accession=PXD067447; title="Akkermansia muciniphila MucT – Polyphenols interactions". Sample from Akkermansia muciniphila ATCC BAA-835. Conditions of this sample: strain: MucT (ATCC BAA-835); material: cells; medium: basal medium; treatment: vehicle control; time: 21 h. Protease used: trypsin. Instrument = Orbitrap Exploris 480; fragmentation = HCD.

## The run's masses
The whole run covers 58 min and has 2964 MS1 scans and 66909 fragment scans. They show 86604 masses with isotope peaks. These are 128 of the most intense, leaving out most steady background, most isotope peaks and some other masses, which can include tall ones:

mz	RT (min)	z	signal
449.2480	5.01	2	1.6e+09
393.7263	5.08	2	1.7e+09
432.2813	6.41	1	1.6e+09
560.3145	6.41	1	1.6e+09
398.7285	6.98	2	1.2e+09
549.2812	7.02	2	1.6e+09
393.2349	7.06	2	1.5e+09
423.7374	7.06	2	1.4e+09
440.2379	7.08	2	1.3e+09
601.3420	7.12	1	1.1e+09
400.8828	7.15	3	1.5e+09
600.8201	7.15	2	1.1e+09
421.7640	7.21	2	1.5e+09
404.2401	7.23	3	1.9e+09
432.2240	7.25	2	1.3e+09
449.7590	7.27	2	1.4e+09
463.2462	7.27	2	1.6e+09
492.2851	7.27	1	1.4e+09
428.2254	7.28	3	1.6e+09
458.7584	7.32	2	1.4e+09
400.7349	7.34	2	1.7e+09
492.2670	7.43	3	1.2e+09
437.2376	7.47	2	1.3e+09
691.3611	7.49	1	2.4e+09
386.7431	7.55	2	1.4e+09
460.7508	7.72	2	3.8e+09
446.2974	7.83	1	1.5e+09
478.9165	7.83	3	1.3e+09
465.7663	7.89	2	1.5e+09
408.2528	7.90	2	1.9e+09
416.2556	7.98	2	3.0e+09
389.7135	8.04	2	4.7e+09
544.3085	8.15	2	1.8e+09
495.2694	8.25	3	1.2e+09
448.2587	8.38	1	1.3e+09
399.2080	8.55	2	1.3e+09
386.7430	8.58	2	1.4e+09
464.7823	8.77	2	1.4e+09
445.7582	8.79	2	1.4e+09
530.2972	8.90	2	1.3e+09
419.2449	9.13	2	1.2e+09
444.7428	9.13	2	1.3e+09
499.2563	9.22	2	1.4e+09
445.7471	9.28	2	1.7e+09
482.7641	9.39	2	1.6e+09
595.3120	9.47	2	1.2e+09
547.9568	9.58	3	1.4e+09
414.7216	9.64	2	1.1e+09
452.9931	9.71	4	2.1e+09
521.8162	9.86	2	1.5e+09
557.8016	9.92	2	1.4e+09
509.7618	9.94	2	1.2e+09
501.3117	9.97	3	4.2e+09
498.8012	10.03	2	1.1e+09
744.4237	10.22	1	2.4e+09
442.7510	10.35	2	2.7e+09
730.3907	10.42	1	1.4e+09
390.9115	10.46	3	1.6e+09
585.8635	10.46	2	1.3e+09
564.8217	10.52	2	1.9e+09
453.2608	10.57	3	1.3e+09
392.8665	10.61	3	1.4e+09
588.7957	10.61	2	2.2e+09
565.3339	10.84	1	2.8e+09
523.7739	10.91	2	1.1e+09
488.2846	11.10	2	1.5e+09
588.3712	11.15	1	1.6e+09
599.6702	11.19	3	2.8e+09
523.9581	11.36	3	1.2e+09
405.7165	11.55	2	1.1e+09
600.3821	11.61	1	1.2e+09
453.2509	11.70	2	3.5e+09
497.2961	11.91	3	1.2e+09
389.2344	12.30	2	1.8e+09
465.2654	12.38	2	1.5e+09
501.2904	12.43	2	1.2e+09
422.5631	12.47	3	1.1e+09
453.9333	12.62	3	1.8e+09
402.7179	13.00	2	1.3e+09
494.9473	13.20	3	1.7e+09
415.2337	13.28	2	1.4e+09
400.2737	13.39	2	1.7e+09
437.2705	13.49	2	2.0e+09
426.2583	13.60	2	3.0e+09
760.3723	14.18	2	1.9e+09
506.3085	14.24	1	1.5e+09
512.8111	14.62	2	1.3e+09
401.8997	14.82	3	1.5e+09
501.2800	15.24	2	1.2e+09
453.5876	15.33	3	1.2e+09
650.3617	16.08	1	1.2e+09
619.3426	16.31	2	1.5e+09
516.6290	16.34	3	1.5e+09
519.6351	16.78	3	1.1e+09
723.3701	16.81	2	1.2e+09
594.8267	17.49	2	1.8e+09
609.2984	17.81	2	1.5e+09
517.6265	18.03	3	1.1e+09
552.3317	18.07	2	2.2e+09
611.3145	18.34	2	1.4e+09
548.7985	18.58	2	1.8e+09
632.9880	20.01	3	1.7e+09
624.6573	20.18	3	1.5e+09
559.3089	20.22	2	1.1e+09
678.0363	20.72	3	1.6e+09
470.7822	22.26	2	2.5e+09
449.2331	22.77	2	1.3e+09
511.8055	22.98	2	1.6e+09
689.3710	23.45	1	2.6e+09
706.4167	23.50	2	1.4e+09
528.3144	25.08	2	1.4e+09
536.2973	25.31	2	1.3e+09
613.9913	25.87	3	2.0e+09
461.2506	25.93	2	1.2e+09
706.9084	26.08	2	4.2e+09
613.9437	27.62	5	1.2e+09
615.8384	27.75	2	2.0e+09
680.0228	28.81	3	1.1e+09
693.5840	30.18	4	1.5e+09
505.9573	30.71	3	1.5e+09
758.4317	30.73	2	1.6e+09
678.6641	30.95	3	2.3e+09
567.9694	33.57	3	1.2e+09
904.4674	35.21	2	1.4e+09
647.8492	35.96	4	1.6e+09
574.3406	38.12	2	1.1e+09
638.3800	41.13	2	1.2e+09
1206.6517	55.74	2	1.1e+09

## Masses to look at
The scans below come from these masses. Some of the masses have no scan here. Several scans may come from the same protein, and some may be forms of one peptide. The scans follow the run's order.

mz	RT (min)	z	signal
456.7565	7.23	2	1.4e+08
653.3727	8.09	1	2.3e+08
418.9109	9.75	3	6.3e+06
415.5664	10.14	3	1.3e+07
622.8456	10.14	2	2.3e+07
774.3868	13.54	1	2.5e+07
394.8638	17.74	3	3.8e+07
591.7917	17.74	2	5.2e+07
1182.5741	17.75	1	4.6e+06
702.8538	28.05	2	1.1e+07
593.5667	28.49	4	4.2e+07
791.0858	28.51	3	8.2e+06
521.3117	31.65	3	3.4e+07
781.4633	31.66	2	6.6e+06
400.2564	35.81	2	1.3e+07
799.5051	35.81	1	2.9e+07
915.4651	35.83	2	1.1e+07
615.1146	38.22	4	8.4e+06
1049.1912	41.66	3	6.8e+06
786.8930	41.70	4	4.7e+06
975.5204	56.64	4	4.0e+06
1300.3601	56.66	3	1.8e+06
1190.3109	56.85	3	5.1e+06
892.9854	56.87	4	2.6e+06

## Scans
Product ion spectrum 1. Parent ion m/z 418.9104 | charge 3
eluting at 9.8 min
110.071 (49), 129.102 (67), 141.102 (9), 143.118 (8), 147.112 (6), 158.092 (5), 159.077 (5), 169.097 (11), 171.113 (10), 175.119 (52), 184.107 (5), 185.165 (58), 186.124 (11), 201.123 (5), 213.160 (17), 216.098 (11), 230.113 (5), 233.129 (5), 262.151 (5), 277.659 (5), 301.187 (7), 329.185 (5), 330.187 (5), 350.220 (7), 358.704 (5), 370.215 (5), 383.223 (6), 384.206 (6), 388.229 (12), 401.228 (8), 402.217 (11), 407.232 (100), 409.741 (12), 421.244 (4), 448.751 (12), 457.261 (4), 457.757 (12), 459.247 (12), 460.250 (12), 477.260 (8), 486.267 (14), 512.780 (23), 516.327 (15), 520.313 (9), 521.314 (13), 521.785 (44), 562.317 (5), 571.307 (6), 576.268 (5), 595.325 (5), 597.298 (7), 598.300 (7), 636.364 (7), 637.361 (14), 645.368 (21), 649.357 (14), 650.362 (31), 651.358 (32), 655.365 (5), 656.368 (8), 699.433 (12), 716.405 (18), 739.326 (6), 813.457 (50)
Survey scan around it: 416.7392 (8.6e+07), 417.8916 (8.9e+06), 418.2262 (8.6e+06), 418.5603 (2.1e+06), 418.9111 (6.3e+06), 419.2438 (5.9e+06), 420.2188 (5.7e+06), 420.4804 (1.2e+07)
Putative IDs:
1) LVAGTPAEKAAAR (0.99)
Protein: Vitamin B12-dependent ribonucleotide reductase (Amuc_1970, B2UNR7)
Ion assignments:
110.071 (49) <none>, 129.102 (67) <none>, 141.102 (9) <internal-PA-28>, 143.118 (8) <internal-VA-28>, 147.112 (6) <none>, 158.092 (5) <y1-17>, 159.077 (5) <internal-GT>, 169.097 (11) <internal-PA>, 171.113 (10) <internal-VA>, 175.119 (52) <y1>, 184.107 (5) <none>, 185.165 (58) <a2>, 186.124 (11) <none>, 201.123 (5) <none>, 213.160 (17) <b2>, 216.098 (11) <none>, 230.113 (5) <internal-AGT>, 233.129 (5) <none>, 262.151 (5) <none>, 277.659 (5) <none>, 301.187 (7) <none>, 329.185 (5) <none>, 330.187 (5) <none>, 350.220 (7) <none>, 358.704 (5) <y7^2+>, 370.215 (5) <none>, 383.223 (6) <none>, 384.206 (6) <none>, 388.229 (12) <y4>, 401.228 (8) <none>, 402.217 (11) <none>, 407.232 (100) <y8^2+>, 409.741 (12) <none>, 421.244 (4) <none>, 448.751 (12) <y9-18^2+>, 457.261 (4) <none>, 457.757 (12) <y9^2+>, 459.247 (12) <none>, 460.250 (12) <none>, 477.260 (8) <y10-18^2+>, 486.267 (14) <y10^2+>, 512.780 (23) <y11-18^2+>, 516.327 (15) <y5>, 520.313 (9) <none>, 521.314 (13) <none>, 521.785 (44) <y11^2+>, 562.317 (5) <y12-18^2+>, 571.307 (6) <none>, 576.268 (5) <none>, 595.325 (5) <none>, 597.298 (7) <none>, 598.300 (7) <none>, 636.364 (7) <none>, 637.361 (14) <none>, 645.368 (21) <y6>, 649.357 (14) <none>, 650.362 (31) <none>, 651.358 (32) <none>, 655.365 (5) <none>, 656.368 (8) <none>, 699.433 (12) <none>, 716.405 (18) <y7>, 739.326 (6) <none>, 813.457 (50) <y8>

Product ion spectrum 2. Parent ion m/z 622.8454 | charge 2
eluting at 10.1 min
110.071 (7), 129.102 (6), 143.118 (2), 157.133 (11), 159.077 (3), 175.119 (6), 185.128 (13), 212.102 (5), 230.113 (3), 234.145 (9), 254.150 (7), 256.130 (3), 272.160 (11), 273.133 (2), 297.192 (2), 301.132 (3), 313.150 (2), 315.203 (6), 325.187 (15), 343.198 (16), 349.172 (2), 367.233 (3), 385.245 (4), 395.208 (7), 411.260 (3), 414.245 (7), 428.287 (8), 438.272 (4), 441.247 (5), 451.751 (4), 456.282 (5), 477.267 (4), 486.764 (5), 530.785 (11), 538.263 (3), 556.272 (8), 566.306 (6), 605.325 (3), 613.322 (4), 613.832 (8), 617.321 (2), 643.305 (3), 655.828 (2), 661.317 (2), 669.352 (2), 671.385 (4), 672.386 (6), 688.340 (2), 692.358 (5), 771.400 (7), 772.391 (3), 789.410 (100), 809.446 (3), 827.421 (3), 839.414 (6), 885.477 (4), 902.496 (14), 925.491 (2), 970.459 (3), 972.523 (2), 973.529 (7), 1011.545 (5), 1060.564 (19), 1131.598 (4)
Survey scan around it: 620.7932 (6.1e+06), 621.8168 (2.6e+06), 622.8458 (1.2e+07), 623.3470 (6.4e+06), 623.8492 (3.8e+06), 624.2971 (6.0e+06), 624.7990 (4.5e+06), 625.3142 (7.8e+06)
Putative IDs:
1) LASALPSQKDSK (0.99)
Protein: Vitamin B12-dependent ribonucleotide reductase (Amuc_1970, B2UNR7)
Ion assignments:
110.071 (7) <none>, 129.102 (6) <y1-18>, 143.118 (2) <none>, 157.133 (11) <a2>, 159.077 (3) <internal-AS>, 175.119 (6) <none>, 185.128 (13) <b2>, 212.102 (5) <internal-ASA-18>, 230.113 (3) <internal-ASA>, 234.145 (9) <y2>, 254.150 (7) <b3-18>, 256.130 (3) <none>, 272.160 (11) <b3>, 273.133 (2) <none>, 297.192 (2) <none>, 301.132 (3) <none>, 313.150 (2) <internal-PSQ>, 315.203 (6) <a4>, 325.187 (15) <b4-18>, 343.198 (16) <b4>, 349.172 (2) <y3>, 367.233 (3) <none>, 385.245 (4) <none>, 395.208 (7) <y7^2+>, 411.260 (3) <none>, 414.245 (7) <none>, 428.287 (8) <a5>, 438.272 (4) <b5-18>, 441.247 (5) <internal-PSQK>, 451.751 (4) <y8^2+>, 456.282 (5) <b5>, 477.267 (4) <y4>, 486.764 (5) <none>, 530.785 (11) <y10^2+>, 538.263 (3) <none>, 556.272 (8) <internal-PSQKD>, 566.306 (6) <y11^2+>, 605.325 (3) <y5>, 613.322 (4) <none>, 613.832 (8) <none>, 617.321 (2) <none>, 643.305 (3) <internal-PSQKDS>, 655.828 (2) <none>, 661.317 (2) <none>, 669.352 (2) <none>, 671.385 (4) <none>, 672.386 (6) <none>, 688.340 (2) <none>, 692.358 (5) <y6>, 771.400 (7) <y7-18>, 772.391 (3) <none>, 789.410 (100) <y7>, 809.446 (3) <none>, 827.421 (3) <none>, 839.414 (6) <none>, 885.477 (4) <none>, 902.496 (14) <y8>, 925.491 (2) <none>, 970.459 (3) <none>, 972.523 (2) <none>, 973.529 (7) <y9>, 1011.545 (5) <b10>, 1060.564 (19) <y10>, 1131.598 (4) <y11>

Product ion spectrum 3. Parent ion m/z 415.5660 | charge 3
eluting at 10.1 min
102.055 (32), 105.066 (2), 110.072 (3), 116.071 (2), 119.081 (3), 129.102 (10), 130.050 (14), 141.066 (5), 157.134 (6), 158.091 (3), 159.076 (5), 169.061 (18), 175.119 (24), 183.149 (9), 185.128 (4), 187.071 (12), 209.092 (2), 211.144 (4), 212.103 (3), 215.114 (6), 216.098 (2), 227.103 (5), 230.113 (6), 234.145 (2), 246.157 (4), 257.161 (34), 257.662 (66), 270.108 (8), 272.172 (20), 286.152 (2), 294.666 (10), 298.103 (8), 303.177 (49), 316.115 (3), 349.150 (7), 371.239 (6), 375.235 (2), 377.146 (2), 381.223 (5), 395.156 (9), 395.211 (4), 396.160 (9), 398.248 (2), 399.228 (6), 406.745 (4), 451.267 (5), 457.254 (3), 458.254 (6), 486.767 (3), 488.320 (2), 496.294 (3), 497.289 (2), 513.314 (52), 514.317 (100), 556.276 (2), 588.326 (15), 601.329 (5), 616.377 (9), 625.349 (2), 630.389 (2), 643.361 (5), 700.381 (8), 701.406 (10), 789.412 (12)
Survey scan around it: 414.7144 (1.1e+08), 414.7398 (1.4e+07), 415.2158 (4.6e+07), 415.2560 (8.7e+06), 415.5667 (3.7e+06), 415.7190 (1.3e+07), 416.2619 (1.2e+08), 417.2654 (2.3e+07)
The same neutral mass as scan 2, at another charge and at about the same time. The peaks in common include scan 2's b2, y2, y7 and y7^2+.
Putative IDs:
1) LASALPSQKDSK (0.85)
2) something unlisted (0.15)
Protein: Vitamin B12-dependent ribonucleotide reductase (Amuc_1970, B2UNR7)
Ion assignments:
102.055 (32) <none>, 105.066 (2) <none>, 110.072 (3) <none>, 116.071 (2) <none>, 119.081 (3) <none>, 129.102 (10) <y1-18>, 130.050 (14) <none>, 141.066 (5) <none>, 157.134 (6) <a2>, 158.091 (3) <none>, 159.076 (5) <none>, 169.061 (18) <none>, 175.119 (24) <none>, 183.149 (9) <none>, 185.128 (4) <b2>, 187.071 (12) <none>, 209.092 (2) <none>, 211.144 (4) <none>, 212.103 (3) <none>, 215.114 (6) <none>, 216.098 (2) <none>, 227.103 (5) <none>, 230.113 (6) <none>, 234.145 (2) <y2>, 246.157 (4) <none>, 257.161 (34) <none>, 257.662 (66) <none>, 270.108 (8) <none>, 272.172 (20) <none>, 286.152 (2) <none>, 294.666 (10) <none>, 298.103 (8) <none>, 303.177 (49) <none>, 316.115 (3) <none>, 349.150 (7) <none>, 371.239 (6) <none>, 375.235 (2) <none>, 377.146 (2) <none>, 381.223 (5) <none>, 395.156 (9) <none>, 395.211 (4) <y7^2+>, 396.160 (9) <none>, 398.248 (2) <none>, 399.228 (6) <none>, 406.745 (4) <none>, 451.267 (5) <none>, 457.254 (3) <none>, 458.254 (6) <none>, 486.767 (3) <none>, 488.320 (2) <none>, 496.294 (3) <none>, 497.289 (2) <none>, 513.314 (52) <none>, 514.317 (100) <none>, 556.276 (2) <none>, 588.326 (15) <none>, 601.329 (5) <none>, 616.377 (9) <none>, 625.349 (2) <none>, 630.389 (2) <none>, 643.361 (5) <none>, 700.381 (8) <none>, 701.406 (10) <none>, 789.412 (12) <y7>

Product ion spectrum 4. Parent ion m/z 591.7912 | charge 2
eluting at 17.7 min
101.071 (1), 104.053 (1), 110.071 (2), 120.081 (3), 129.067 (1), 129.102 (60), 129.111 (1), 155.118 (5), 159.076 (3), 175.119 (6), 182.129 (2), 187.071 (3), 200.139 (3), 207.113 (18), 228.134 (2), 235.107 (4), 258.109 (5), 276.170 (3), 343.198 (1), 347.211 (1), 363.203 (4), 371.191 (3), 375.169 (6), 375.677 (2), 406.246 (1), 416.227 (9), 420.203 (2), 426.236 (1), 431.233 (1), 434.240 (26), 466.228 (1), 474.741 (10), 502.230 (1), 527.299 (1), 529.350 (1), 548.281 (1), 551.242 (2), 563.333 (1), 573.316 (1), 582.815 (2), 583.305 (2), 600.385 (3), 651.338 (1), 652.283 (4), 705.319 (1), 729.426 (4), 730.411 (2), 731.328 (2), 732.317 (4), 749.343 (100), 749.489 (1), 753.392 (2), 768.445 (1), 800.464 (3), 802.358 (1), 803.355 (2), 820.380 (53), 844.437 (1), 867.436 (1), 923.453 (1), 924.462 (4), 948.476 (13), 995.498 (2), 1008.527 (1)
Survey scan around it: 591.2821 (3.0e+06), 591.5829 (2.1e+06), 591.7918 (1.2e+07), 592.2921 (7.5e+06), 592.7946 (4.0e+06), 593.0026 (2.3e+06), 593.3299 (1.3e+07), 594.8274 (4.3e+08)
Putative IDs:
1) SFKAPTMMNR (0.99)
Protein: Vitamin B12-dependent ribonucleotide reductase (Amuc_1970, B2UNR7)
Ion assignments:
101.071 (1) <none>, 104.053 (1) <immonium M>, 110.071 (2) <none>, 120.081 (3) <immonium F>, 129.067 (1) <none>, 129.102 (60) <none>, 129.111 (1) <none>, 155.118 (5) <none>, 159.076 (3) <none>, 175.119 (6) <y1>, 182.129 (2) <none>, 187.071 (3) <none>, 200.139 (3) <internal-KA>, 207.113 (18) <a2>, 228.134 (2) <none>, 235.107 (4) <b2>, 258.109 (5) <none>, 276.170 (3) <internal-FK>, 343.198 (1) <none>, 347.211 (1) <internal-FKA>, 363.203 (4) <b3>, 371.191 (3) <none>, 375.169 (6) <none>, 375.677 (2) <none>, 406.246 (1) <a4>, 416.227 (9) <b4-18>, 420.203 (2) <y3>, 426.236 (1) <none>, 431.233 (1) <none>, 434.240 (26) <b4>, 466.228 (1) <y8-17^2+>, 474.741 (10) <y8^2+>, 502.230 (1) <none>, 527.299 (1) <none>, 529.350 (1) <none>, 548.281 (1) <y9^2+>, 551.242 (2) <y4>, 563.333 (1) <none>, 573.316 (1) <none>, 582.815 (2) <none>, 583.305 (2) <none>, 600.385 (3) <none>, 651.338 (1) <none>, 652.283 (4) <none>, 705.319 (1) <none>, 729.426 (4) <none>, 730.411 (2) <none>, 731.328 (2) <y6-18>, 732.317 (4) <y6-17>, 749.343 (100) <y6>, 749.489 (1) <none>, 753.392 (2) <none>, 768.445 (1) <none>, 800.464 (3) <none>, 802.358 (1) <none>, 803.355 (2) <y7-17>, 820.380 (53) <y7>, 844.437 (1) <none>, 867.436 (1) <none>, 923.453 (1) <none>, 924.462 (4) <none>, 948.476 (13) <y8>, 995.498 (2) <none>, 1008.527 (1) <none>

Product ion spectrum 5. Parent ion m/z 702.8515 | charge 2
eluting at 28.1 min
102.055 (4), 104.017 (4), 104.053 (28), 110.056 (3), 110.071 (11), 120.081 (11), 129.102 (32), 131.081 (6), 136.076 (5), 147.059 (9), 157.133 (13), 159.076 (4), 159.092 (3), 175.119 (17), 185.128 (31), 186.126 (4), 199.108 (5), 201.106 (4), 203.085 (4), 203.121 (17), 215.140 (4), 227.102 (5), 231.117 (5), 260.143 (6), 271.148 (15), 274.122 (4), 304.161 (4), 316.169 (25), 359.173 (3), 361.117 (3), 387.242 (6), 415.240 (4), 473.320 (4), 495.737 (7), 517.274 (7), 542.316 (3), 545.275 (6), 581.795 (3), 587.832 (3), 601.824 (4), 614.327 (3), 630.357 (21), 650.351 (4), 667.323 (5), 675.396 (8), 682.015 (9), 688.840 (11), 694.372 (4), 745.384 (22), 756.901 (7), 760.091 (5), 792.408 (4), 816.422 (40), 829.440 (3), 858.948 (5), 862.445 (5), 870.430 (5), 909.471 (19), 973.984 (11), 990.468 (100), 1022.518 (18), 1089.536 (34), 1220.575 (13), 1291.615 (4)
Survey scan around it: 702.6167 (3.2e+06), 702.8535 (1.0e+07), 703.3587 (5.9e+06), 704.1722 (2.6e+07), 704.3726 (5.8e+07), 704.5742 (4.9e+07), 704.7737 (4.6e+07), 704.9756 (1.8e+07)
Putative IDs:
1) LAMVC[+71.0371]ADLNVER (0.90)
Protein: Vitamin B12-dependent ribonucleotide reductase (Amuc_1970, B2UNR7)
Ion assignments:
102.055 (4) <immonium E>, 104.017 (4) <none>, 104.053 (28) <immonium M>, 110.056 (3) <none>, 110.071 (11) <none>, 120.081 (11) <none>, 129.102 (32) <none>, 131.081 (6) <none>, 136.076 (5) <none>, 147.059 (9) <none>, 157.133 (13) <a2>, 159.076 (4) <none>, 159.092 (3) <none>, 175.119 (17) <y1>, 185.128 (31) <b2>, 186.126 (4) <none>, 199.108 (5) <none>, 201.106 (4) <none>, 203.085 (4) <internal-AM>, 203.121 (17) <internal-MV-28>, 215.140 (4) <none>, 227.102 (5) <none>, 231.117 (5) <internal-MV>, 260.143 (6) <none>, 271.148 (15) <none>, 274.122 (4) <internal-VC[+71.0371]>, 304.161 (4) <y2>, 316.169 (25) <b3>, 359.173 (3) <none>, 361.117 (3) <internal-C[+71.0371]AD>, 387.242 (6) <a4>, 415.240 (4) <b4>, 473.320 (4) <none>, 495.737 (7) <y8^2+>, 517.274 (7) <y4>, 542.316 (3) <none>, 545.275 (6) <y9^2+>, 581.795 (3) <none>, 587.832 (3) <none>, 601.824 (4) <none>, 614.327 (3) <none>, 630.357 (21) <y5>, 650.351 (4) <none>, 667.323 (5) <none>, 675.396 (8) <none>, 682.015 (9) <none>, 688.840 (11) <none>, 694.372 (4) <none>, 745.384 (22) <y6>, 756.901 (7) <none>, 760.091 (5) <none>, 792.408 (4) <none>, 816.422 (40) <y7>, 829.440 (3) <none>, 858.948 (5) <none>, 862.445 (5) <none>, 870.430 (5) <none>, 909.471 (19) <none>, 973.984 (11) <none>, 990.468 (100) <y8>, 1022.518 (18) <none>, 1089.536 (34) <y9>, 1220.575 (13) <y10>, 1291.615 (4) <y11>

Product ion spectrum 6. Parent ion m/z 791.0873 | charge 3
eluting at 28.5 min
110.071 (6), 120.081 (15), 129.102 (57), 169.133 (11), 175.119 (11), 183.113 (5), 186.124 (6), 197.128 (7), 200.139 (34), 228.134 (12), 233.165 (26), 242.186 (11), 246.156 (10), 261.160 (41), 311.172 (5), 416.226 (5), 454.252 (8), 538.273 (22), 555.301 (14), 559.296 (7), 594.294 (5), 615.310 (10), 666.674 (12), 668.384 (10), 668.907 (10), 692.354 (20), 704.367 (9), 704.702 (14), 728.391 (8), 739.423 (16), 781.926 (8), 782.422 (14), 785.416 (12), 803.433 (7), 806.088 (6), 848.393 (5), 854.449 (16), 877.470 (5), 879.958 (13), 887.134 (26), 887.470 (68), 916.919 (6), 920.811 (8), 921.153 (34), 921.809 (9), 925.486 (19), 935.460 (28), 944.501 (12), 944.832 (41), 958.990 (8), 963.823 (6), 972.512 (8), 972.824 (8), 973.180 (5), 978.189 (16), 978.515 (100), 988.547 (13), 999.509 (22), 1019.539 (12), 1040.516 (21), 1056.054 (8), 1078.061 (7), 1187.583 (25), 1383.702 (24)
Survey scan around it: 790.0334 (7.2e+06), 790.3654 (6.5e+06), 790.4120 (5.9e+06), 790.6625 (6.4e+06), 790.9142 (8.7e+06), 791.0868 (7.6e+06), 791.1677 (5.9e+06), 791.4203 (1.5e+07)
Putative IDs:
1) FLIKGEDGKPVFDADALTHAAR (0.99)
Protein: Vitamin B12-dependent ribonucleotide reductase (Amuc_1970, B2UNR7)
Ion assignments:
110.071 (6) <immonium H>, 120.081 (15) <immonium F>, 129.102 (57) <none>, 169.133 (11) <none>, 175.119 (11) <y1>, 183.113 (5) <none>, 186.124 (6) <none>, 197.128 (7) <none>, 200.139 (34) <none>, 228.134 (12) <none>, 233.165 (26) <a2>, 242.186 (11) <none>, 246.156 (10) <y2>, 261.160 (41) <b2>, 311.172 (5) <none>, 416.226 (5) <none>, 454.252 (8) <y4>, 538.273 (22) <y5-17>, 555.301 (14) <y5>, 559.296 (7) <none>, 594.294 (5) <y11^2+>, 615.310 (10) <none>, 666.674 (12) <y19^3+>, 668.384 (10) <y6>, 668.907 (10) <none>, 692.354 (20) <y13^2+>, 704.367 (9) <y20^3+>, 704.702 (14) <y20^3+ 13C>, 728.391 (8) <none>, 739.423 (16) <y7>, 781.926 (8) <none>, 782.422 (14) <none>, 785.416 (12) <prec-17^3+>, 803.433 (7) <b7>, 806.088 (6) <none>, 848.393 (5) <none>, 854.449 (16) <y8>, 877.470 (5) <none>, 879.958 (13) <none>, 887.134 (26) <none>, 887.470 (68) <none>, 916.919 (6) <none>, 920.811 (8) <none>, 921.153 (34) <none>, 921.809 (9) <none>, 925.486 (19) <y9>, 935.460 (28) <y18^2+>, 944.501 (12) <none>, 944.832 (41) <none>, 958.990 (8) <none>, 963.823 (6) <none>, 972.512 (8) <none>, 972.824 (8) <none>, 973.180 (5) <none>, 978.189 (16) <none>, 978.515 (100) <none>, 988.547 (13) <b9>, 999.509 (22) <y19^2+>, 1019.539 (12) <none>, 1040.516 (21) <y10>, 1056.054 (8) <y20^2+>, 1078.061 (7) <none>, 1187.583 (25) <y11>, 1383.702 (24) <y13>

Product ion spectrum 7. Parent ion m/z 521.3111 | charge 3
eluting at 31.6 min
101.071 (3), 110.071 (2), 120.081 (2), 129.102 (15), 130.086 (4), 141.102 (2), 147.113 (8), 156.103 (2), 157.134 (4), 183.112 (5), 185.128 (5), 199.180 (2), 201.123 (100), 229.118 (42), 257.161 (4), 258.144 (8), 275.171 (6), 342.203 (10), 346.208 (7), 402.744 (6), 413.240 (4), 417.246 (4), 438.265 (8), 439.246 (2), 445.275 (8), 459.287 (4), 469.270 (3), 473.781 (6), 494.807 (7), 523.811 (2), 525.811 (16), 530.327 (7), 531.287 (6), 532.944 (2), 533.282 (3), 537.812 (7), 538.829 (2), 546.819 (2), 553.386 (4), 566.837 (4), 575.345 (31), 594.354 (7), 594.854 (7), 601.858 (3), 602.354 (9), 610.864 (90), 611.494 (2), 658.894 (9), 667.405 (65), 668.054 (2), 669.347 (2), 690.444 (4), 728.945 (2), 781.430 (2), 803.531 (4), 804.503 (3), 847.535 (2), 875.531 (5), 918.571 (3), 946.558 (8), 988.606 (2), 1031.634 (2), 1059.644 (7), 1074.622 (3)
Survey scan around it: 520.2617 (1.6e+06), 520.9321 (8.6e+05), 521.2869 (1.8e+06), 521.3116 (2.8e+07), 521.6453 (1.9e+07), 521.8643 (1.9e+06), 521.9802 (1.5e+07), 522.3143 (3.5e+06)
Putative IDs:
1) DLLAVLRLHNAAQK (0.99)
Protein: Vitamin B12-dependent ribonucleotide reductase (Amuc_1970, B2UNR7)
Ion assignments:
101.071 (3) <immonium Q>, 110.071 (2) <immonium H>, 120.081 (2) <none>, 129.102 (15) <y1-18>, 130.086 (4) <y1-17>, 141.102 (2) <none>, 147.113 (8) <y1>, 156.103 (2) <none>, 157.134 (4) <internal-LA-28>, 183.112 (5) <none>, 185.128 (5) <internal-LA>, 199.180 (2) <none>, 201.123 (100) <a2>, 229.118 (42) <b2>, 257.161 (4) <y2-18>, 258.144 (8) <y2-17>, 275.171 (6) <y2>, 342.203 (10) <b3>, 346.208 (7) <y3>, 402.744 (6) <none>, 413.240 (4) <b4>, 417.246 (4) <y4>, 438.265 (8) <none>, 439.246 (2) <none>, 445.275 (8) <y12^3+>, 459.287 (4) <none>, 469.270 (3) <y8^2+>, 473.781 (6) <none>, 494.807 (7) <none>, 523.811 (2) <none>, 525.811 (16) <y9^2+>, 530.327 (7) <none>, 531.287 (6) <y5>, 532.944 (2) <none>, 533.282 (3) <none>, 537.812 (7) <none>, 538.829 (2) <none>, 546.819 (2) <none>, 553.386 (4) <none>, 566.837 (4) <y10-17^2+>, 575.345 (31) <y10^2+>, 594.354 (7) <none>, 594.854 (7) <none>, 601.858 (3) <none>, 602.354 (9) <y11-17^2+>, 610.864 (90) <y11^2+>, 611.494 (2) <none>, 658.894 (9) <y12-17^2+>, 667.405 (65) <y12^2+>, 668.054 (2) <none>, 669.347 (2) <none>, 690.444 (4) <none>, 728.945 (2) <none>, 781.430 (2) <y7>, 803.531 (4) <none>, 804.503 (3) <none>, 847.535 (2) <none>, 875.531 (5) <none>, 918.571 (3) <none>, 946.558 (8) <none>, 988.606 (2) <none>, 1031.634 (2) <b9>, 1059.644 (7) <none>, 1074.622 (3) <none>

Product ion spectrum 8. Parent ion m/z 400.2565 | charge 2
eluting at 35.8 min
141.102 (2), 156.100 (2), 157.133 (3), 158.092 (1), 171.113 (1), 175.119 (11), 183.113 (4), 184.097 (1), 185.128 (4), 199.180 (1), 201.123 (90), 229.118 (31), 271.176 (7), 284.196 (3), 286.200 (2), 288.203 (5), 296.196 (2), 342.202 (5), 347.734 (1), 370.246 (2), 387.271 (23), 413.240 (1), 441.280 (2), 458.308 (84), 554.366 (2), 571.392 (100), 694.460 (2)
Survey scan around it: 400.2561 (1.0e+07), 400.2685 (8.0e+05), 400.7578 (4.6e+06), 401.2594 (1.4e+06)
Compared with scan 7, the neutral mass is about 762.41 Da lighter. The peaks in common include that scan's b2, b3 and b4. Moved by the same mass, divided by the ion's charge: scan 7's y12^2+ to 286.200 (y5^2+ here).
Putative IDs:
1) DLLAVLR (0.99)
Protein: Vitamin B12-dependent ribonucleotide reductase (Amuc_1970, B2UNR7)
Ion assignments:
141.102 (2) <none>, 156.100 (2) <none>, 157.133 (3) <internal-LA-28>, 158.092 (1) <y1-17>, 171.113 (1) <internal-AV>, 175.119 (11) <y1>, 183.113 (4) <none>, 184.097 (1) <none>, 185.128 (4) <internal-LA>, 199.180 (1) <none>, 201.123 (90) <a2>, 229.118 (31) <b2>, 271.176 (7) <y2-17>, 284.196 (3) <internal-LAV>, 286.200 (2) <y5^2+>, 288.203 (5) <y2>, 296.196 (2) <none>, 342.202 (5) <b3>, 347.734 (1) <none>, 370.246 (2) <y3-17>, 387.271 (23) <y3>, 413.240 (1) <b4>, 441.280 (2) <y4-17>, 458.308 (84) <y4>, 554.366 (2) <y5-17>, 571.392 (100) <y5>, 694.460 (2) <none>

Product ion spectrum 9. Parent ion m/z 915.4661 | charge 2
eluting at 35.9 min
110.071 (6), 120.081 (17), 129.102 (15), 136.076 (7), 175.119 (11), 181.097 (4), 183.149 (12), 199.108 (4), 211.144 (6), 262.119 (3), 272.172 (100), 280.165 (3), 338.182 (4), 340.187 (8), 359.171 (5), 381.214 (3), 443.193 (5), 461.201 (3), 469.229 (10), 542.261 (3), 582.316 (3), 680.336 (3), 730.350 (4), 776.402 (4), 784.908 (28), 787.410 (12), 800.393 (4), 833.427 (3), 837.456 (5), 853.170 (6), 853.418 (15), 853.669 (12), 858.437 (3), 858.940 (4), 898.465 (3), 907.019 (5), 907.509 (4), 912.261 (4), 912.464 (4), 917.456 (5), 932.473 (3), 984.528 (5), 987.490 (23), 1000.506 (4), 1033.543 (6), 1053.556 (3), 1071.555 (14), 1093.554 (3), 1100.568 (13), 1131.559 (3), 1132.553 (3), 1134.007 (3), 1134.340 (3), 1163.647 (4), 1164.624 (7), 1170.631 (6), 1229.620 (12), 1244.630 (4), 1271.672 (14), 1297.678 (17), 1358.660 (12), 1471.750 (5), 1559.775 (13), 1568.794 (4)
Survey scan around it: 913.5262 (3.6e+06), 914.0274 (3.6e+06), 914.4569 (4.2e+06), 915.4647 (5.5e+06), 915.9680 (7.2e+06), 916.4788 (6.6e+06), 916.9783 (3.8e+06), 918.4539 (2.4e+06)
Putative IDs:
1) GGFPIEEIAEGTYKYR (0.90)
Protein: Vitamin B12-dependent ribonucleotide reductase (Amuc_1970, B2UNR7)
Ion assignments:
110.071 (6) <none>, 120.081 (17) <immonium F>, 129.102 (15) <none>, 136.076 (7) <immonium Y>, 175.119 (11) <y1>, 181.097 (4) <none>, 183.149 (12) <none>, 199.108 (4) <none>, 211.144 (6) <none>, 262.119 (3) <b3>, 272.172 (100) <none>, 280.165 (3) <none>, 338.182 (4) <y2>, 340.187 (8) <internal-PIE>, 359.171 (5) <b4>, 381.214 (3) <none>, 443.193 (5) <none>, 461.201 (3) <none>, 469.229 (10) <internal-PIEE>, 542.261 (3) <none>, 582.316 (3) <internal-PIEEI>, 680.336 (3) <none>, 730.350 (4) <none>, 776.402 (4) <none>, 784.908 (28) <y13^2+>, 787.410 (12) <y6>, 800.393 (4) <none>, 833.427 (3) <none>, 837.456 (5) <none>, 853.170 (6) <none>, 853.418 (15) <none>, 853.669 (12) <none>, 858.437 (3) <y14^2+>, 858.940 (4) <y14^2+ 13C>, 898.465 (3) <none>, 907.019 (5) <none>, 907.509 (4) <none>, 912.261 (4) <none>, 912.464 (4) <none>, 917.456 (5) <none>, 932.473 (3) <none>, 984.528 (5) <none>, 987.490 (23) <y8>, 1000.506 (4) <none>, 1033.543 (6) <none>, 1053.556 (3) <none>, 1071.555 (14) <none>, 1093.554 (3) <none>, 1100.568 (13) <y9>, 1131.559 (3) <none>, 1132.553 (3) <none>, 1134.007 (3) <none>, 1134.340 (3) <none>, 1163.647 (4) <none>, 1164.624 (7) <none>, 1170.631 (6) <none>, 1229.620 (12) <y10>, 1244.630 (4) <none>, 1271.672 (14) <none>, 1297.678 (17) <none>, 1358.660 (12) <y11>, 1471.750 (5) <y12>, 1559.775 (13) <none>, 1568.794 (4) <y13>
Probable co-eluting peptide: FDPTVTVSFHLTVDPR, 2+, precursor 915.97. Ions: y2 272.172, b4 461.201, y7 837.456, y8 984.528, y9 1071.555, y10 1170.631, b11 1244.630, y11 1271.672, b14 1559.775

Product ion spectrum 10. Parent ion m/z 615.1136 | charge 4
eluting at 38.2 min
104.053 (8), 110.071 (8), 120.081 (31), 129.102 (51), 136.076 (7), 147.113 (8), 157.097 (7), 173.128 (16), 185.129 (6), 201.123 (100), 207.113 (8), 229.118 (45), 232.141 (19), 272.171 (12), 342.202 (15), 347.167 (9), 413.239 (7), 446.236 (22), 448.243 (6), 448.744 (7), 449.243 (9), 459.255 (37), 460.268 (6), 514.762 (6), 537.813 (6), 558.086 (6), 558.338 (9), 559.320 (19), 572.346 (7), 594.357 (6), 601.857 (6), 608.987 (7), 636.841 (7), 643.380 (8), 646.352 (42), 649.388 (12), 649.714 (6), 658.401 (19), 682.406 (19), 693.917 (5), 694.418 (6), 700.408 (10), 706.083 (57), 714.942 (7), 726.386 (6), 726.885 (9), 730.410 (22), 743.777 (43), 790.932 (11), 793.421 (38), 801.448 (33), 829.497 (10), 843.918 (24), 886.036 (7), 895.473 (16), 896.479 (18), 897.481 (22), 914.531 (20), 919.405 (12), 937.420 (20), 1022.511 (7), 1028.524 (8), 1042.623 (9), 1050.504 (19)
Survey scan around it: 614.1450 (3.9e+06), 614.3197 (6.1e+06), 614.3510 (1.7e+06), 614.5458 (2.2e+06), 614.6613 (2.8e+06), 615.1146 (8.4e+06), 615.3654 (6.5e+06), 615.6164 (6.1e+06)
Relative to scan 7, this peptide measures about 895.51 Da heavier. The peaks in common include that scan's b2, b3, b4 and y1. Shifted by that mass, divided by the ion's charge: scan 7's y12^3+ to 743.777 (y21^3+ here).
Putative IDs:
1) DLLAVLRLHNAAQKLASALPSQK (0.99)
Protein: Vitamin B12-dependent ribonucleotide reductase (Amuc_1970, B2UNR7)
Ion assignments:
104.053 (8) <none>, 110.071 (8) <immonium H>, 120.081 (31) <none>, 129.102 (51) <y1-18>, 136.076 (7) <none>, 147.113 (8) <y1>, 157.097 (7) <none>, 173.128 (16) <none>, 185.129 (6) <internal-LA>, 201.123 (100) <a2>, 207.113 (8) <none>, 229.118 (45) <b2>, 232.141 (19) <none>, 272.171 (12) <none>, 342.202 (15) <b3>, 347.167 (9) <none>, 413.239 (7) <b4>, 446.236 (22) <none>, 448.243 (6) <none>, 448.744 (7) <none>, 449.243 (9) <none>, 459.255 (37) <y4>, 460.268 (6) <none>, 514.762 (6) <none>, 537.813 (6) <none>, 558.086 (6) <y21^4+>, 558.338 (9) <y21^4+ 13C>, 559.320 (19) <none>, 572.346 (7) <y5>, 594.357 (6) <none>, 601.857 (6) <none>, 608.987 (7) <none>, 636.841 (7) <none>, 643.380 (8) <y6>, 646.352 (42) <none>, 649.388 (12) <y18^3+>, 649.714 (6) <none>, 658.401 (19) <none>, 682.406 (19) <y19^3+>, 693.917 (5) <none>, 694.418 (6) <none>, 700.408 (10) <none>, 706.083 (57) <y20^3+>, 714.942 (7) <none>, 726.386 (6) <none>, 726.885 (9) <none>, 730.410 (22) <y7>, 743.777 (43) <y21^3+>, 790.932 (11) <none>, 793.421 (38) <none>, 801.448 (33) <y8>, 829.497 (10) <none>, 843.918 (24) <none>, 886.036 (7) <none>, 895.473 (16) <none>, 896.479 (18) <none>, 897.481 (22) <none>, 914.531 (20) <y9>, 919.405 (12) <none>, 937.420 (20) <none>, 1022.511 (7) <none>, 1028.524 (8) <none>, 1042.623 (9) <y10>, 1050.504 (19) <none>
Probable co-eluting peptide: GVGMGRDYTIFSLVDGR, 3+, precursor 614.98. Ions: b2 157.097, y2 232.141, y3 347.167, y4 446.236, y5 559.320, y6 646.352, y7 793.421, b9 937.420, b10 1050.504

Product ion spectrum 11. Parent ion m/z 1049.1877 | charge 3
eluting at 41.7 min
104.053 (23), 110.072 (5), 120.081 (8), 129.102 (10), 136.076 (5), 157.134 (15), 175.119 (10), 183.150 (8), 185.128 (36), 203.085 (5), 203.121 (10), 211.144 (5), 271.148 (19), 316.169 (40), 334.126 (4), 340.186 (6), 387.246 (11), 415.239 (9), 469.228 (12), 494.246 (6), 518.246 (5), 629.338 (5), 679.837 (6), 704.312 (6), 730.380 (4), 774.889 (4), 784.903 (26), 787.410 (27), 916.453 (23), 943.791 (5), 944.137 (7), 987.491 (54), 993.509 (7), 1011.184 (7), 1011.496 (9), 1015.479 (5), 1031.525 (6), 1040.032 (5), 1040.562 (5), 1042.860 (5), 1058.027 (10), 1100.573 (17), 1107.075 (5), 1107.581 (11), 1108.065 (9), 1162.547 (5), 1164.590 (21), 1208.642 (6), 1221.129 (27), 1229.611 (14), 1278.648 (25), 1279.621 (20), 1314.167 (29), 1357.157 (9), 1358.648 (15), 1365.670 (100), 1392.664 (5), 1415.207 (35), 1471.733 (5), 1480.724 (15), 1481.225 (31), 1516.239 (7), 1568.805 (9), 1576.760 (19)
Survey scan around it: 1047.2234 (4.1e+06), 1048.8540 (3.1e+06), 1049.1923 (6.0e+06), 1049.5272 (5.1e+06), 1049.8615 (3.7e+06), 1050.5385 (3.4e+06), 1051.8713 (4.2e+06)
Putative IDs:
1) LAMVCADLNVERGGFPIEEIAEGTYKYR with an M+1 precursor (0.99)
Protein: Vitamin B12-dependent ribonucleotide reductase (Amuc_1970, B2UNR7)
Ion assignments:
104.053 (23) <immonium M>, 110.072 (5) <none>, 120.081 (8) <immonium F>, 129.102 (10) <none>, 136.076 (5) <immonium Y>, 157.134 (15) <a2>, 175.119 (10) <y1>, 183.150 (8) <internal-PI-28>, 185.128 (36) <b2>, 203.085 (5) <internal-AM>, 203.121 (10) <none>, 211.144 (5) <internal-PI>, 271.148 (19) <none>, 316.169 (40) <b3>, 334.126 (4) <internal-MVC>, 340.186 (6) <internal-PIE>, 387.246 (11) <none>, 415.239 (9) <b4>, 469.228 (12) <internal-PIEE>, 494.246 (6) <y8^2+>, 518.246 (5) <b5>, 629.338 (5) <y4>, 679.837 (6) <y11^2+>, 704.312 (6) <b7>, 730.380 (4) <y5>, 774.889 (4) <none>, 784.903 (26) <y13^2+>, 787.410 (27) <y6>, 916.453 (23) <y7>, 943.791 (5) <none>, 944.137 (7) <none>, 987.491 (54) <y8>, 993.509 (7) <y17^2+>, 1011.184 (7) <none>, 1011.496 (9) <none>, 1015.479 (5) <none>, 1031.525 (6) <none>, 1040.032 (5) <none>, 1040.562 (5) <none>, 1042.860 (5) <prec-18^3+>, 1058.027 (10) <y18^2+>, 1100.573 (17) <y9>, 1107.075 (5) <none>, 1107.581 (11) <y19^2+>, 1108.065 (9) <none>, 1162.547 (5) <none>, 1164.590 (21) <y20^2+>, 1208.642 (6) <none>, 1221.129 (27) <y21^2+>, 1229.611 (14) <y10>, 1278.648 (25) <y22^2+>, 1279.621 (20) <none>, 1314.167 (29) <y23^2+>, 1357.157 (9) <y24-17^2+>, 1358.648 (15) <y11>, 1365.670 (100) <y24^2+>, 1392.664 (5) <none>, 1415.207 (35) <y25^2+>, 1471.733 (5) <y12>, 1480.724 (15) <y26^2+>, 1481.225 (31) <y26^2+ 13C>, 1516.239 (7) <y27^2+>, 1568.805 (9) <y13>, 1576.760 (19) <b15>

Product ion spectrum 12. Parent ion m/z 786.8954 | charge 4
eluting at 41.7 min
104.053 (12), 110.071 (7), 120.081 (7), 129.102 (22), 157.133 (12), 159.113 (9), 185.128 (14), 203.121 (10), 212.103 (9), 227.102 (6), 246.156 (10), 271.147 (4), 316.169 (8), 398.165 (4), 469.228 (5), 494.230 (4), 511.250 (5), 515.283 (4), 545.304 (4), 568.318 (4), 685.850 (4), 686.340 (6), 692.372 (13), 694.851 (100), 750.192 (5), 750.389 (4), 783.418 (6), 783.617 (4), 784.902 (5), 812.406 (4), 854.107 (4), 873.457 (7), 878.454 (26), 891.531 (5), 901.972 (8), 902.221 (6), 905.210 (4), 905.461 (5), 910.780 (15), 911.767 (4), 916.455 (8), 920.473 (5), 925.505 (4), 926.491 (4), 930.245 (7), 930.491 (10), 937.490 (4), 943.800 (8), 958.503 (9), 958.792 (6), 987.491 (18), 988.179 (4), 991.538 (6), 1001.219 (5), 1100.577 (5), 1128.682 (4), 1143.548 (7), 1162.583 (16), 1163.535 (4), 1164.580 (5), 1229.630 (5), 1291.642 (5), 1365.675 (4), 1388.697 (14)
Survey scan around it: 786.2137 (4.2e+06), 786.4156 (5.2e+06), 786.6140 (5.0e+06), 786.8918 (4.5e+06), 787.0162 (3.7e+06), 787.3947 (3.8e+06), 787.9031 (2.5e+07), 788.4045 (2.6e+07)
Against scan 9, this peptide measures about 1314.63 Da heavier. The peaks in common include that scan's y8, y9, y10 and y13^2+.
Putative IDs:
1) LAMVCADLNVERGGFPIEEIAEGTYKYR (0.90)
Protein: Vitamin B12-dependent ribonucleotide reductase (Amuc_1970, B2UNR7)
Ion assignments:
104.053 (12) <immonium M>, 110.071 (7) <none>, 120.081 (7) <immonium F>, 129.102 (22) <none>, 157.133 (12) <a2>, 159.113 (9) <none>, 185.128 (14) <b2>, 203.121 (10) <none>, 212.103 (9) <none>, 227.102 (6) <none>, 246.156 (10) <none>, 271.147 (4) <none>, 316.169 (8) <b3>, 398.165 (4) <none>, 469.228 (5) <internal-PIEE>, 494.230 (4) <none>, 511.250 (5) <none>, 515.283 (4) <none>, 545.304 (4) <none>, 568.318 (4) <none>, 685.850 (4) <none>, 686.340 (6) <none>, 692.372 (13) <none>, 694.851 (100) <none>, 750.192 (5) <none>, 750.389 (4) <none>, 783.418 (6) <none>, 783.617 (4) <none>, 784.902 (5) <y13^2+>, 812.406 (4) <none>, 854.107 (4) <none>, 873.457 (7) <none>, 878.454 (26) <none>, 891.531 (5) <none>, 901.972 (8) <none>, 902.221 (6) <none>, 905.210 (4) <none>, 905.461 (5) <none>, 910.780 (15) <y24^3+>, 911.767 (4) <none>, 916.455 (8) <y7>, 920.473 (5) <none>, 925.505 (4) <none>, 926.491 (4) <none>, 930.245 (7) <none>, 930.491 (10) <none>, 937.490 (4) <none>, 943.800 (8) <y25^3+>, 958.503 (9) <none>, 958.792 (6) <none>, 987.491 (18) <y8>, 988.179 (4) <none>, 991.538 (6) <none>, 1001.219 (5) <none>, 1100.577 (5) <y9>, 1128.682 (4) <none>, 1143.548 (7) <none>, 1162.583 (16) <none>, 1163.535 (4) <none>, 1164.580 (5) <y20^2+>, 1229.630 (5) <y10>, 1291.642 (5) <none>, 1365.675 (4) <y24^2+>, 1388.697 (14) <none>

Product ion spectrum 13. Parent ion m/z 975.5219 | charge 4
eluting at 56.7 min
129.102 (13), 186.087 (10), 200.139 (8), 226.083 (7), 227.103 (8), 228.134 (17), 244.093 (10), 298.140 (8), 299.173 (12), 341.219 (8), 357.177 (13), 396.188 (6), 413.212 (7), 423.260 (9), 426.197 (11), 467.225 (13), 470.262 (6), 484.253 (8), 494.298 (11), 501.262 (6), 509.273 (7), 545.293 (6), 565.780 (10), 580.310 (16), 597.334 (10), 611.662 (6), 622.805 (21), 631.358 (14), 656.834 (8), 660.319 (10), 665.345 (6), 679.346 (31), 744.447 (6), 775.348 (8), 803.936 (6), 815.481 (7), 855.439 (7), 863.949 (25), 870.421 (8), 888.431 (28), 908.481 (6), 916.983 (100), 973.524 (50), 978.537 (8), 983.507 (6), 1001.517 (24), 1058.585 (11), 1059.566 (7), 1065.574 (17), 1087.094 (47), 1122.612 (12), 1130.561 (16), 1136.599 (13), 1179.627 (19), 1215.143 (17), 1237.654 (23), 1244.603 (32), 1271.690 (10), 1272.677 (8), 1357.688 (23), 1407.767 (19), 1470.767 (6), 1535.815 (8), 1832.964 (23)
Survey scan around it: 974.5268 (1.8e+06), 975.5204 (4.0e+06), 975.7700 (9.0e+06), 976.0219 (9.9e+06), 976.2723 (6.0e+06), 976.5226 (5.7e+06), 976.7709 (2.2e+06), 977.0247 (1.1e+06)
Putative IDs:
1) DSKTLDDLIENIIANAGGILPEAQGLTASYALHAYLK (0.99)
Protein: Vitamin B12-dependent ribonucleotide reductase (Amuc_1970, B2UNR7)
Ion assignments:
129.102 (13) <y1-18>, 186.087 (10) <internal-AN>, 200.139 (8) <internal-NI-28>, 226.083 (7) <internal-EN-18>, 227.103 (8) <internal-PE>, 228.134 (17) <internal-NI>, 244.093 (10) <internal-EN>, 298.140 (8) <internal-PEA>, 299.173 (12) <internal-IAN>, 341.219 (8) <internal-NII>, 357.177 (13) <internal-IEN>, 396.188 (6) <none>, 413.212 (7) <none>, 423.260 (9) <y3>, 426.197 (11) <internal-PEAQ>, 467.225 (13) <none>, 470.262 (6) <internal-LIEN>, 484.253 (8) <none>, 494.298 (11) <y4>, 501.262 (6) <b9^2+>, 509.273 (7) <none>, 545.293 (6) <b5>, 565.780 (10) <b10^2+>, 580.310 (16) <none>, 597.334 (10) <none>, 611.662 (6) <y17^3+>, 622.805 (21) <b11^2+>, 631.358 (14) <y5>, 656.834 (8) <none>, 660.319 (10) <b6>, 665.345 (6) <none>, 679.346 (31) <b12^2+>, 744.447 (6) <y6>, 775.348 (8) <b7>, 803.936 (6) <y15^2+>, 815.481 (7) <y7>, 855.439 (7) <b16-17^2+>, 863.949 (25) <b16^2+>, 870.421 (8) <b8-18>, 888.431 (28) <b8>, 908.481 (6) <none>, 916.983 (100) <y17^2+>, 973.524 (50) <y18^2+>, 978.537 (8) <y8>, 983.507 (6) <b9-18>, 1001.517 (24) <b9>, 1058.585 (11) <y20^2+>, 1059.566 (7) <none>, 1065.574 (17) <y9>, 1087.094 (47) <y21^2+>, 1122.612 (12) <y22^2+>, 1130.561 (16) <b10>, 1136.599 (13) <none>, 1179.627 (19) <y23^2+>, 1215.143 (17) <y24^2+>, 1237.654 (23) <y11>, 1244.603 (32) <b11>, 1271.690 (10) <y25^2+>, 1272.677 (8) <none>, 1357.688 (23) <b12>, 1407.767 (19) <y13>, 1470.767 (6) <b13>, 1535.815 (8) <y14>, 1832.964 (23) <y17>

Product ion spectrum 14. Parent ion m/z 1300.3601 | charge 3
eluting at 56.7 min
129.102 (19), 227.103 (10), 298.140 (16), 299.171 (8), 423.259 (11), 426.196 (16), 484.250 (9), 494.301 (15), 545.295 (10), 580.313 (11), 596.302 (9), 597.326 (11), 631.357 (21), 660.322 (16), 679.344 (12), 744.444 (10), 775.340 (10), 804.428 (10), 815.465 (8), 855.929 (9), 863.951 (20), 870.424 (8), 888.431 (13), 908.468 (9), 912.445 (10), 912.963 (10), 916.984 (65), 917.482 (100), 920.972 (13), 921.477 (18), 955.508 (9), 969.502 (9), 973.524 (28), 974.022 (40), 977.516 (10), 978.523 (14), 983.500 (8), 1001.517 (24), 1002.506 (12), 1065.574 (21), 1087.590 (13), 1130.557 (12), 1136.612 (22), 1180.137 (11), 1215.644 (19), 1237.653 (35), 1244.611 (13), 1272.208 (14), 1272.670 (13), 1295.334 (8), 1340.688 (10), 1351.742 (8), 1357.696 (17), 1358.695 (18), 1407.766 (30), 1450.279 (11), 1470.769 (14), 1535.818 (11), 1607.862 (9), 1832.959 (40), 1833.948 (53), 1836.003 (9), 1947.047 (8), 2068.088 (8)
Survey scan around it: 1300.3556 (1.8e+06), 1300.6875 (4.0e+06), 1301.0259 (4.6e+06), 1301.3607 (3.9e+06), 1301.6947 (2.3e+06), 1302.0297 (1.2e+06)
Same neutral mass as scan 13, at another charge and at about the same time. Recurring here: scan 13's y7, y9, y11, y13, y14, y17, y17^2+ and y18^2+.
Putative IDs:
1) DSKTLDDLIENIIANAGGILPEAQGLTASYALHAYLK (0.99)
Protein: Vitamin B12-dependent ribonucleotide reductase (Amuc_1970, B2UNR7)
Ion assignments:
129.102 (19) <y1-18>, 227.103 (10) <internal-PE>, 298.140 (16) <internal-PEA>, 299.171 (8) <internal-IAN>, 423.259 (11) <y3>, 426.196 (16) <internal-PEAQ>, 484.250 (9) <none>, 494.301 (15) <y4>, 545.295 (10) <b5>, 580.313 (11) <none>, 596.302 (9) <internal-PEAQGL>, 597.326 (11) <none>, 631.357 (21) <y5>, 660.322 (16) <b6>, 679.344 (12) <b12^2+>, 744.444 (10) <y6>, 775.340 (10) <b7>, 804.428 (10) <none>, 815.465 (8) <y7>, 855.929 (9) <none>, 863.951 (20) <b16^2+>, 870.424 (8) <b8-18>, 888.431 (13) <b8>, 908.468 (9) <y17-17^2+>, 912.445 (10) <b18-17^2+>, 912.963 (10) <none>, 916.984 (65) <y17^2+>, 917.482 (100) <y17^2+ 13C>, 920.972 (13) <b18^2+>, 921.477 (18) <b18^2+ 13C>, 955.508 (9) <none>, 969.502 (9) <none>, 973.524 (28) <y18^2+>, 974.022 (40) <y18^2+ 13C>, 977.516 (10) <b19^2+>, 978.523 (14) <none>, 983.500 (8) <b9-18>, 1001.517 (24) <b9>, 1002.506 (12) <none>, 1065.574 (21) <y9>, 1087.590 (13) <none>, 1130.557 (12) <b10>, 1136.612 (22) <y10>, 1180.137 (11) <none>, 1215.644 (19) <none>, 1237.653 (35) <y11>, 1244.611 (13) <b11>, 1272.208 (14) <none>, 1272.670 (13) <none>, 1295.334 (8) <none>, 1340.688 (10) <none>, 1351.742 (8) <none>, 1357.696 (17) <b12>, 1358.695 (18) <b12 13C>, 1407.766 (30) <y13>, 1450.279 (11) <none>, 1470.769 (14) <b13>, 1535.818 (11) <y14>, 1607.862 (9) <none>, 1832.959 (40) <y17>, 1833.948 (53) <y17 13C>, 1836.003 (9) <none>, 1947.047 (8) <none>, 2068.088 (8) <none>

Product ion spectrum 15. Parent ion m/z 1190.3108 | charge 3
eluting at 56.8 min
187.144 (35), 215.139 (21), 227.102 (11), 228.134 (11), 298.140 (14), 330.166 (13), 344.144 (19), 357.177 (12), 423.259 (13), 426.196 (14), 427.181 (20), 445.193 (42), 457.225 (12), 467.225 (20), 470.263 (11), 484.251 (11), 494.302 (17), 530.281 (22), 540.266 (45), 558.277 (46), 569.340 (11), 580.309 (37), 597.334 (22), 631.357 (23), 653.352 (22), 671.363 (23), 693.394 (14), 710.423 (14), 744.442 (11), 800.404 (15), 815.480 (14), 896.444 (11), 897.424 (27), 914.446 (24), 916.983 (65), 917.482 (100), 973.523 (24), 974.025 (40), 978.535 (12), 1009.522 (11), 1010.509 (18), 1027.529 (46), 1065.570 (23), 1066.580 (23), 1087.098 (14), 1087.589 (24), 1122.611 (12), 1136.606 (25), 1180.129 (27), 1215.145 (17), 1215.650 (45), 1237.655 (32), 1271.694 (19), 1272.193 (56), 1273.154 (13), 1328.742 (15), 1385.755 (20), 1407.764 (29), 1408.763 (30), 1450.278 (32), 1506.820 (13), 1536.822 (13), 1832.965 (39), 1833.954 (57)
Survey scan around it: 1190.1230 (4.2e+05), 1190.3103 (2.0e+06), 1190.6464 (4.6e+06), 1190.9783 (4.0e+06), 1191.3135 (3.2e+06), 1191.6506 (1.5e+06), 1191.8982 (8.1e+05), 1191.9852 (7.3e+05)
Against scan 14, the neutral mass is about 330.15 Da lighter. Recurring here: that scan's y7, y9, y10, y11, y13, y17, y17^2+ and y18^2+. Shifted by that mass: scan 14's b6 to 330.166 (b3 here), b7 to 445.193 (b4 here), b8 to 558.277 (b5 here), b9 to 671.363 (b6 here), b10 to 800.404 (b7 here).
Putative IDs:
1) TLDDLIENIIANAGGILPEAQGLTASYALHAYLK (0.90)
Protein: Vitamin B12-dependent ribonucleotide reductase (Amuc_1970, B2UNR7)
Ion assignments:
187.144 (35) <a2>, 215.139 (21) <b2>, 227.102 (11) <internal-PE>, 228.134 (11) <internal-NI>, 298.140 (14) <internal-PEA>, 330.166 (13) <b3>, 344.144 (19) <internal-LDD>, 357.177 (12) <internal-IEN>, 423.259 (13) <y3>, 426.196 (14) <internal-PEAQ>, 427.181 (20) <b4-18>, 445.193 (42) <b4>, 457.225 (12) <none>, 467.225 (20) <none>, 470.263 (11) <internal-LIEN>, 484.251 (11) <none>, 494.302 (17) <y4>, 530.281 (22) <a5>, 540.266 (45) <b5-18>, 558.277 (46) <b5>, 569.340 (11) <none>, 580.309 (37) <none>, 597.334 (22) <none>, 631.357 (23) <y5>, 653.352 (22) <b6-18>, 671.363 (23) <b6>, 693.394 (14) <none>, 710.423 (14) <none>, 744.442 (11) <y6>, 800.404 (15) <b7>, 815.480 (14) <y7>, 896.444 (11) <b8-18>, 897.424 (27) <b8-17>, 914.446 (24) <b8>, 916.983 (65) <y17^2+>, 917.482 (100) <y17^2+ 13C>, 973.523 (24) <y18^2+>, 974.025 (40) <y18^2+ 13C>, 978.535 (12) <y8>, 1009.522 (11) <b9-18>, 1010.509 (18) <b9-17>, 1027.529 (46) <b9>, 1065.570 (23) <y9>, 1066.580 (23) <y9 13C>, 1087.098 (14) <y21^2+>, 1087.589 (24) <none>, 1122.611 (12) <y22^2+>, 1136.606 (25) <y10>, 1180.129 (27) <none>, 1215.145 (17) <y24^2+>, 1215.650 (45) <y24^2+ 13C>, 1237.655 (32) <y11>, 1271.694 (19) <y25^2+>, 1272.193 (56) <y25^2+ 13C>, 1273.154 (13) <none>, 1328.742 (15) <none>, 1385.755 (20) <none>, 1407.764 (29) <y13>, 1408.763 (30) <y13 13C>, 1450.278 (32) <none>, 1506.820 (13) <none>, 1536.822 (13) <none>, 1832.965 (39) <y17>, 1833.954 (57) <y17 13C>

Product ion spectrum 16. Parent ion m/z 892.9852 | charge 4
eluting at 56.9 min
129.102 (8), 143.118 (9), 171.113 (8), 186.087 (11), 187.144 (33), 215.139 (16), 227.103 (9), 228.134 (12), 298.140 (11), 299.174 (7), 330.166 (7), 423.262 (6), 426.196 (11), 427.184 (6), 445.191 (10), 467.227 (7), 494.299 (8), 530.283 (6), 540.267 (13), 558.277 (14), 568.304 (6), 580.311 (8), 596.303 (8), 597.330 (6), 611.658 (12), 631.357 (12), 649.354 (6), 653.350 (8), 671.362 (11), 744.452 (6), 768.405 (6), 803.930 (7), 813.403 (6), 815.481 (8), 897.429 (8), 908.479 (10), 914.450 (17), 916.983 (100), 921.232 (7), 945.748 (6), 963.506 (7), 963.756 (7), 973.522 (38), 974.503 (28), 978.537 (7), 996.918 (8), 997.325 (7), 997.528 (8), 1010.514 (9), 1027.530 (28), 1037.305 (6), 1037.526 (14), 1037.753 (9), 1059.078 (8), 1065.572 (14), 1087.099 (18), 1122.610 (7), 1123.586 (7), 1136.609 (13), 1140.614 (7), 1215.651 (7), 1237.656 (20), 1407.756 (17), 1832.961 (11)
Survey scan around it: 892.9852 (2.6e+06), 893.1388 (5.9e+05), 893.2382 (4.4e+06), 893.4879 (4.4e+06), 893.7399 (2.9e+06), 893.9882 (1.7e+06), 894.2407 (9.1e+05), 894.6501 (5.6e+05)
Same neutral mass as scan 15, at another charge and at about the same time. Recurring here: that scan's y10, y11, y13, y17, y17^2+, y18^2+, y21^2+ and y22^2+.
Putative IDs:
1) TLDDLIENIIANAGGILPEAQGLTASYALHAYLK (0.90)
Protein: Vitamin B12-dependent ribonucleotide reductase (Amuc_1970, B2UNR7)
Ion assignments:
129.102 (8) <y1-18>, 143.118 (9) <internal-GI-28>, 171.113 (8) <internal-GI>, 186.087 (11) <internal-AN>, 187.144 (33) <a2>, 215.139 (16) <b2>, 227.103 (9) <internal-PE>, 228.134 (12) <internal-NI>, 298.140 (11) <internal-PEA>, 299.174 (7) <internal-IAN>, 330.166 (7) <b3>, 423.262 (6) <y3>, 426.196 (11) <internal-PEAQ>, 427.184 (6) <b4-18>, 445.191 (10) <b4>, 467.227 (7) <none>, 494.299 (8) <y4>, 530.283 (6) <a5>, 540.267 (13) <b5-18>, 558.277 (14) <b5>, 568.304 (6) <none>, 580.311 (8) <none>, 596.303 (8) <internal-PEAQGL>, 597.330 (6) <none>, 611.658 (12) <y17^3+>, 631.357 (12) <y5>, 649.354 (6) <y18^3+>, 653.350 (8) <b6-18>, 671.362 (11) <b6>, 744.452 (6) <y6>, 768.405 (6) <y14^2+>, 803.930 (7) <y15^2+>, 813.403 (6) <none>, 815.481 (8) <y7>, 897.429 (8) <b8-17>, 908.479 (10) <y17-17^2+>, 914.450 (17) <b8>, 916.983 (100) <y17^2+>, 921.232 (7) <none>, 945.748 (6) <none>, 963.506 (7) <none>, 963.756 (7) <none>, 973.522 (38) <y18^2+>, 974.503 (28) <none>, 978.537 (7) <y8>, 996.918 (8) <none>, 997.325 (7) <none>, 997.528 (8) <none>, 1010.514 (9) <b9-17>, 1027.530 (28) <b9>, 1037.305 (6) <none>, 1037.526 (14) <none>, 1037.753 (9) <none>, 1059.078 (8) <none>, 1065.572 (14) <y9>, 1087.099 (18) <y21^2+>, 1122.610 (7) <y22^2+>, 1123.586 (7) <b10-17>, 1136.609 (13) <y10>, 1140.614 (7) <b10>, 1215.651 (7) <none>, 1237.656 (20) <y11>, 1407.756 (17) <y13>, 1832.961 (11) <y17>

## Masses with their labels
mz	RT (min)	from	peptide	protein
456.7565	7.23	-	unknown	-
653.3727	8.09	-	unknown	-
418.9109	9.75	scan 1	LVAGTPAEKAAAR	Vitamin B12-dependent ribonucleotide reductase (B2UNR7)
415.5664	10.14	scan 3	LASALPSQKDSK	Vitamin B12-dependent ribonucleotide reductase (B2UNR7)
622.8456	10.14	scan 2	LASALPSQKDSK	Vitamin B12-dependent ribonucleotide reductase (B2UNR7)
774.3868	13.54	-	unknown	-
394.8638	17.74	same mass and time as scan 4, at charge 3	SFKAPTMMNR	Vitamin B12-dependent ribonucleotide reductase (B2UNR7)
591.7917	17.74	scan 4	SFKAPTMMNR	Vitamin B12-dependent ribonucleotide reductase (B2UNR7)
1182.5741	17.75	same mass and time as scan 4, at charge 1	SFKAPTMMNR	Vitamin B12-dependent ribonucleotide reductase (B2UNR7)
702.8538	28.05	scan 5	LAMVC[+71.0371]ADLNVER	Vitamin B12-dependent ribonucleotide reductase (B2UNR7)
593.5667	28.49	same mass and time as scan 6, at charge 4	FLIKGEDGKPVFDADALTHAAR	Vitamin B12-dependent ribonucleotide reductase (B2UNR7)
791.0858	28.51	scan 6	FLIKGEDGKPVFDADALTHAAR	Vitamin B12-dependent ribonucleotide reductase (B2UNR7)
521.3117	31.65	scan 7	DLLAVLRLHNAAQK	Vitamin B12-dependent ribonucleotide reductase (B2UNR7)
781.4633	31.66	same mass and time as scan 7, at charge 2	DLLAVLRLHNAAQK	Vitamin B12-dependent ribonucleotide reductase (B2UNR7)
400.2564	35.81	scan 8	DLLAVLR	Vitamin B12-dependent ribonucleotide reductase (B2UNR7)
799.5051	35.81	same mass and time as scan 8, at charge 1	DLLAVLR	Vitamin B12-dependent ribonucleotide reductase (B2UNR7)
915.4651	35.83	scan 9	GGFPIEEIAEGTYKYR	Vitamin B12-dependent ribonucleotide reductase (B2UNR7)
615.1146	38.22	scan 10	DLLAVLRLHNAAQKLASALPSQK	Vitamin B12-dependent ribonucleotide reductase (B2UNR7)
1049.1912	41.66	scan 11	LAMVCADLNVERGGFPIEEIAEGTYKYR with an M+1 precursor	Vitamin B12-dependent ribonucleotide reductase (B2UNR7)
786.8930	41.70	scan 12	LAMVCADLNVERGGFPIEEIAEGTYKYR	Vitamin B12-dependent ribonucleotide reductase (B2UNR7)
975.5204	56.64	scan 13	DSKTLDDLIENIIANAGGILPEAQGLTASYALHAYLK	Vitamin B12-dependent ribonucleotide reductase (B2UNR7)
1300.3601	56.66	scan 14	DSKTLDDLIENIIANAGGILPEAQGLTASYALHAYLK	Vitamin B12-dependent ribonucleotide reductase (B2UNR7)
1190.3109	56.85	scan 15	TLDDLIENIIANAGGILPEAQGLTASYALHAYLK	Vitamin B12-dependent ribonucleotide reductase (B2UNR7)
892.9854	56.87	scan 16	TLDDLIENIIANAGGILPEAQGLTASYALHAYLK	Vitamin B12-dependent ribonucleotide reductase (B2UNR7)

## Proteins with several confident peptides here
- Scans 1, 2, 3, 4, 5, 6, 7, 8, 9, 10, 11, 12, 13, 14, 15 and 16: 12 peptides of Vitamin B12-dependent ribonucleotide reductase (Amuc_1970, B2UNR7). These scans cover residues 331-343, 475-524 and 587-656 of its 1180 residues.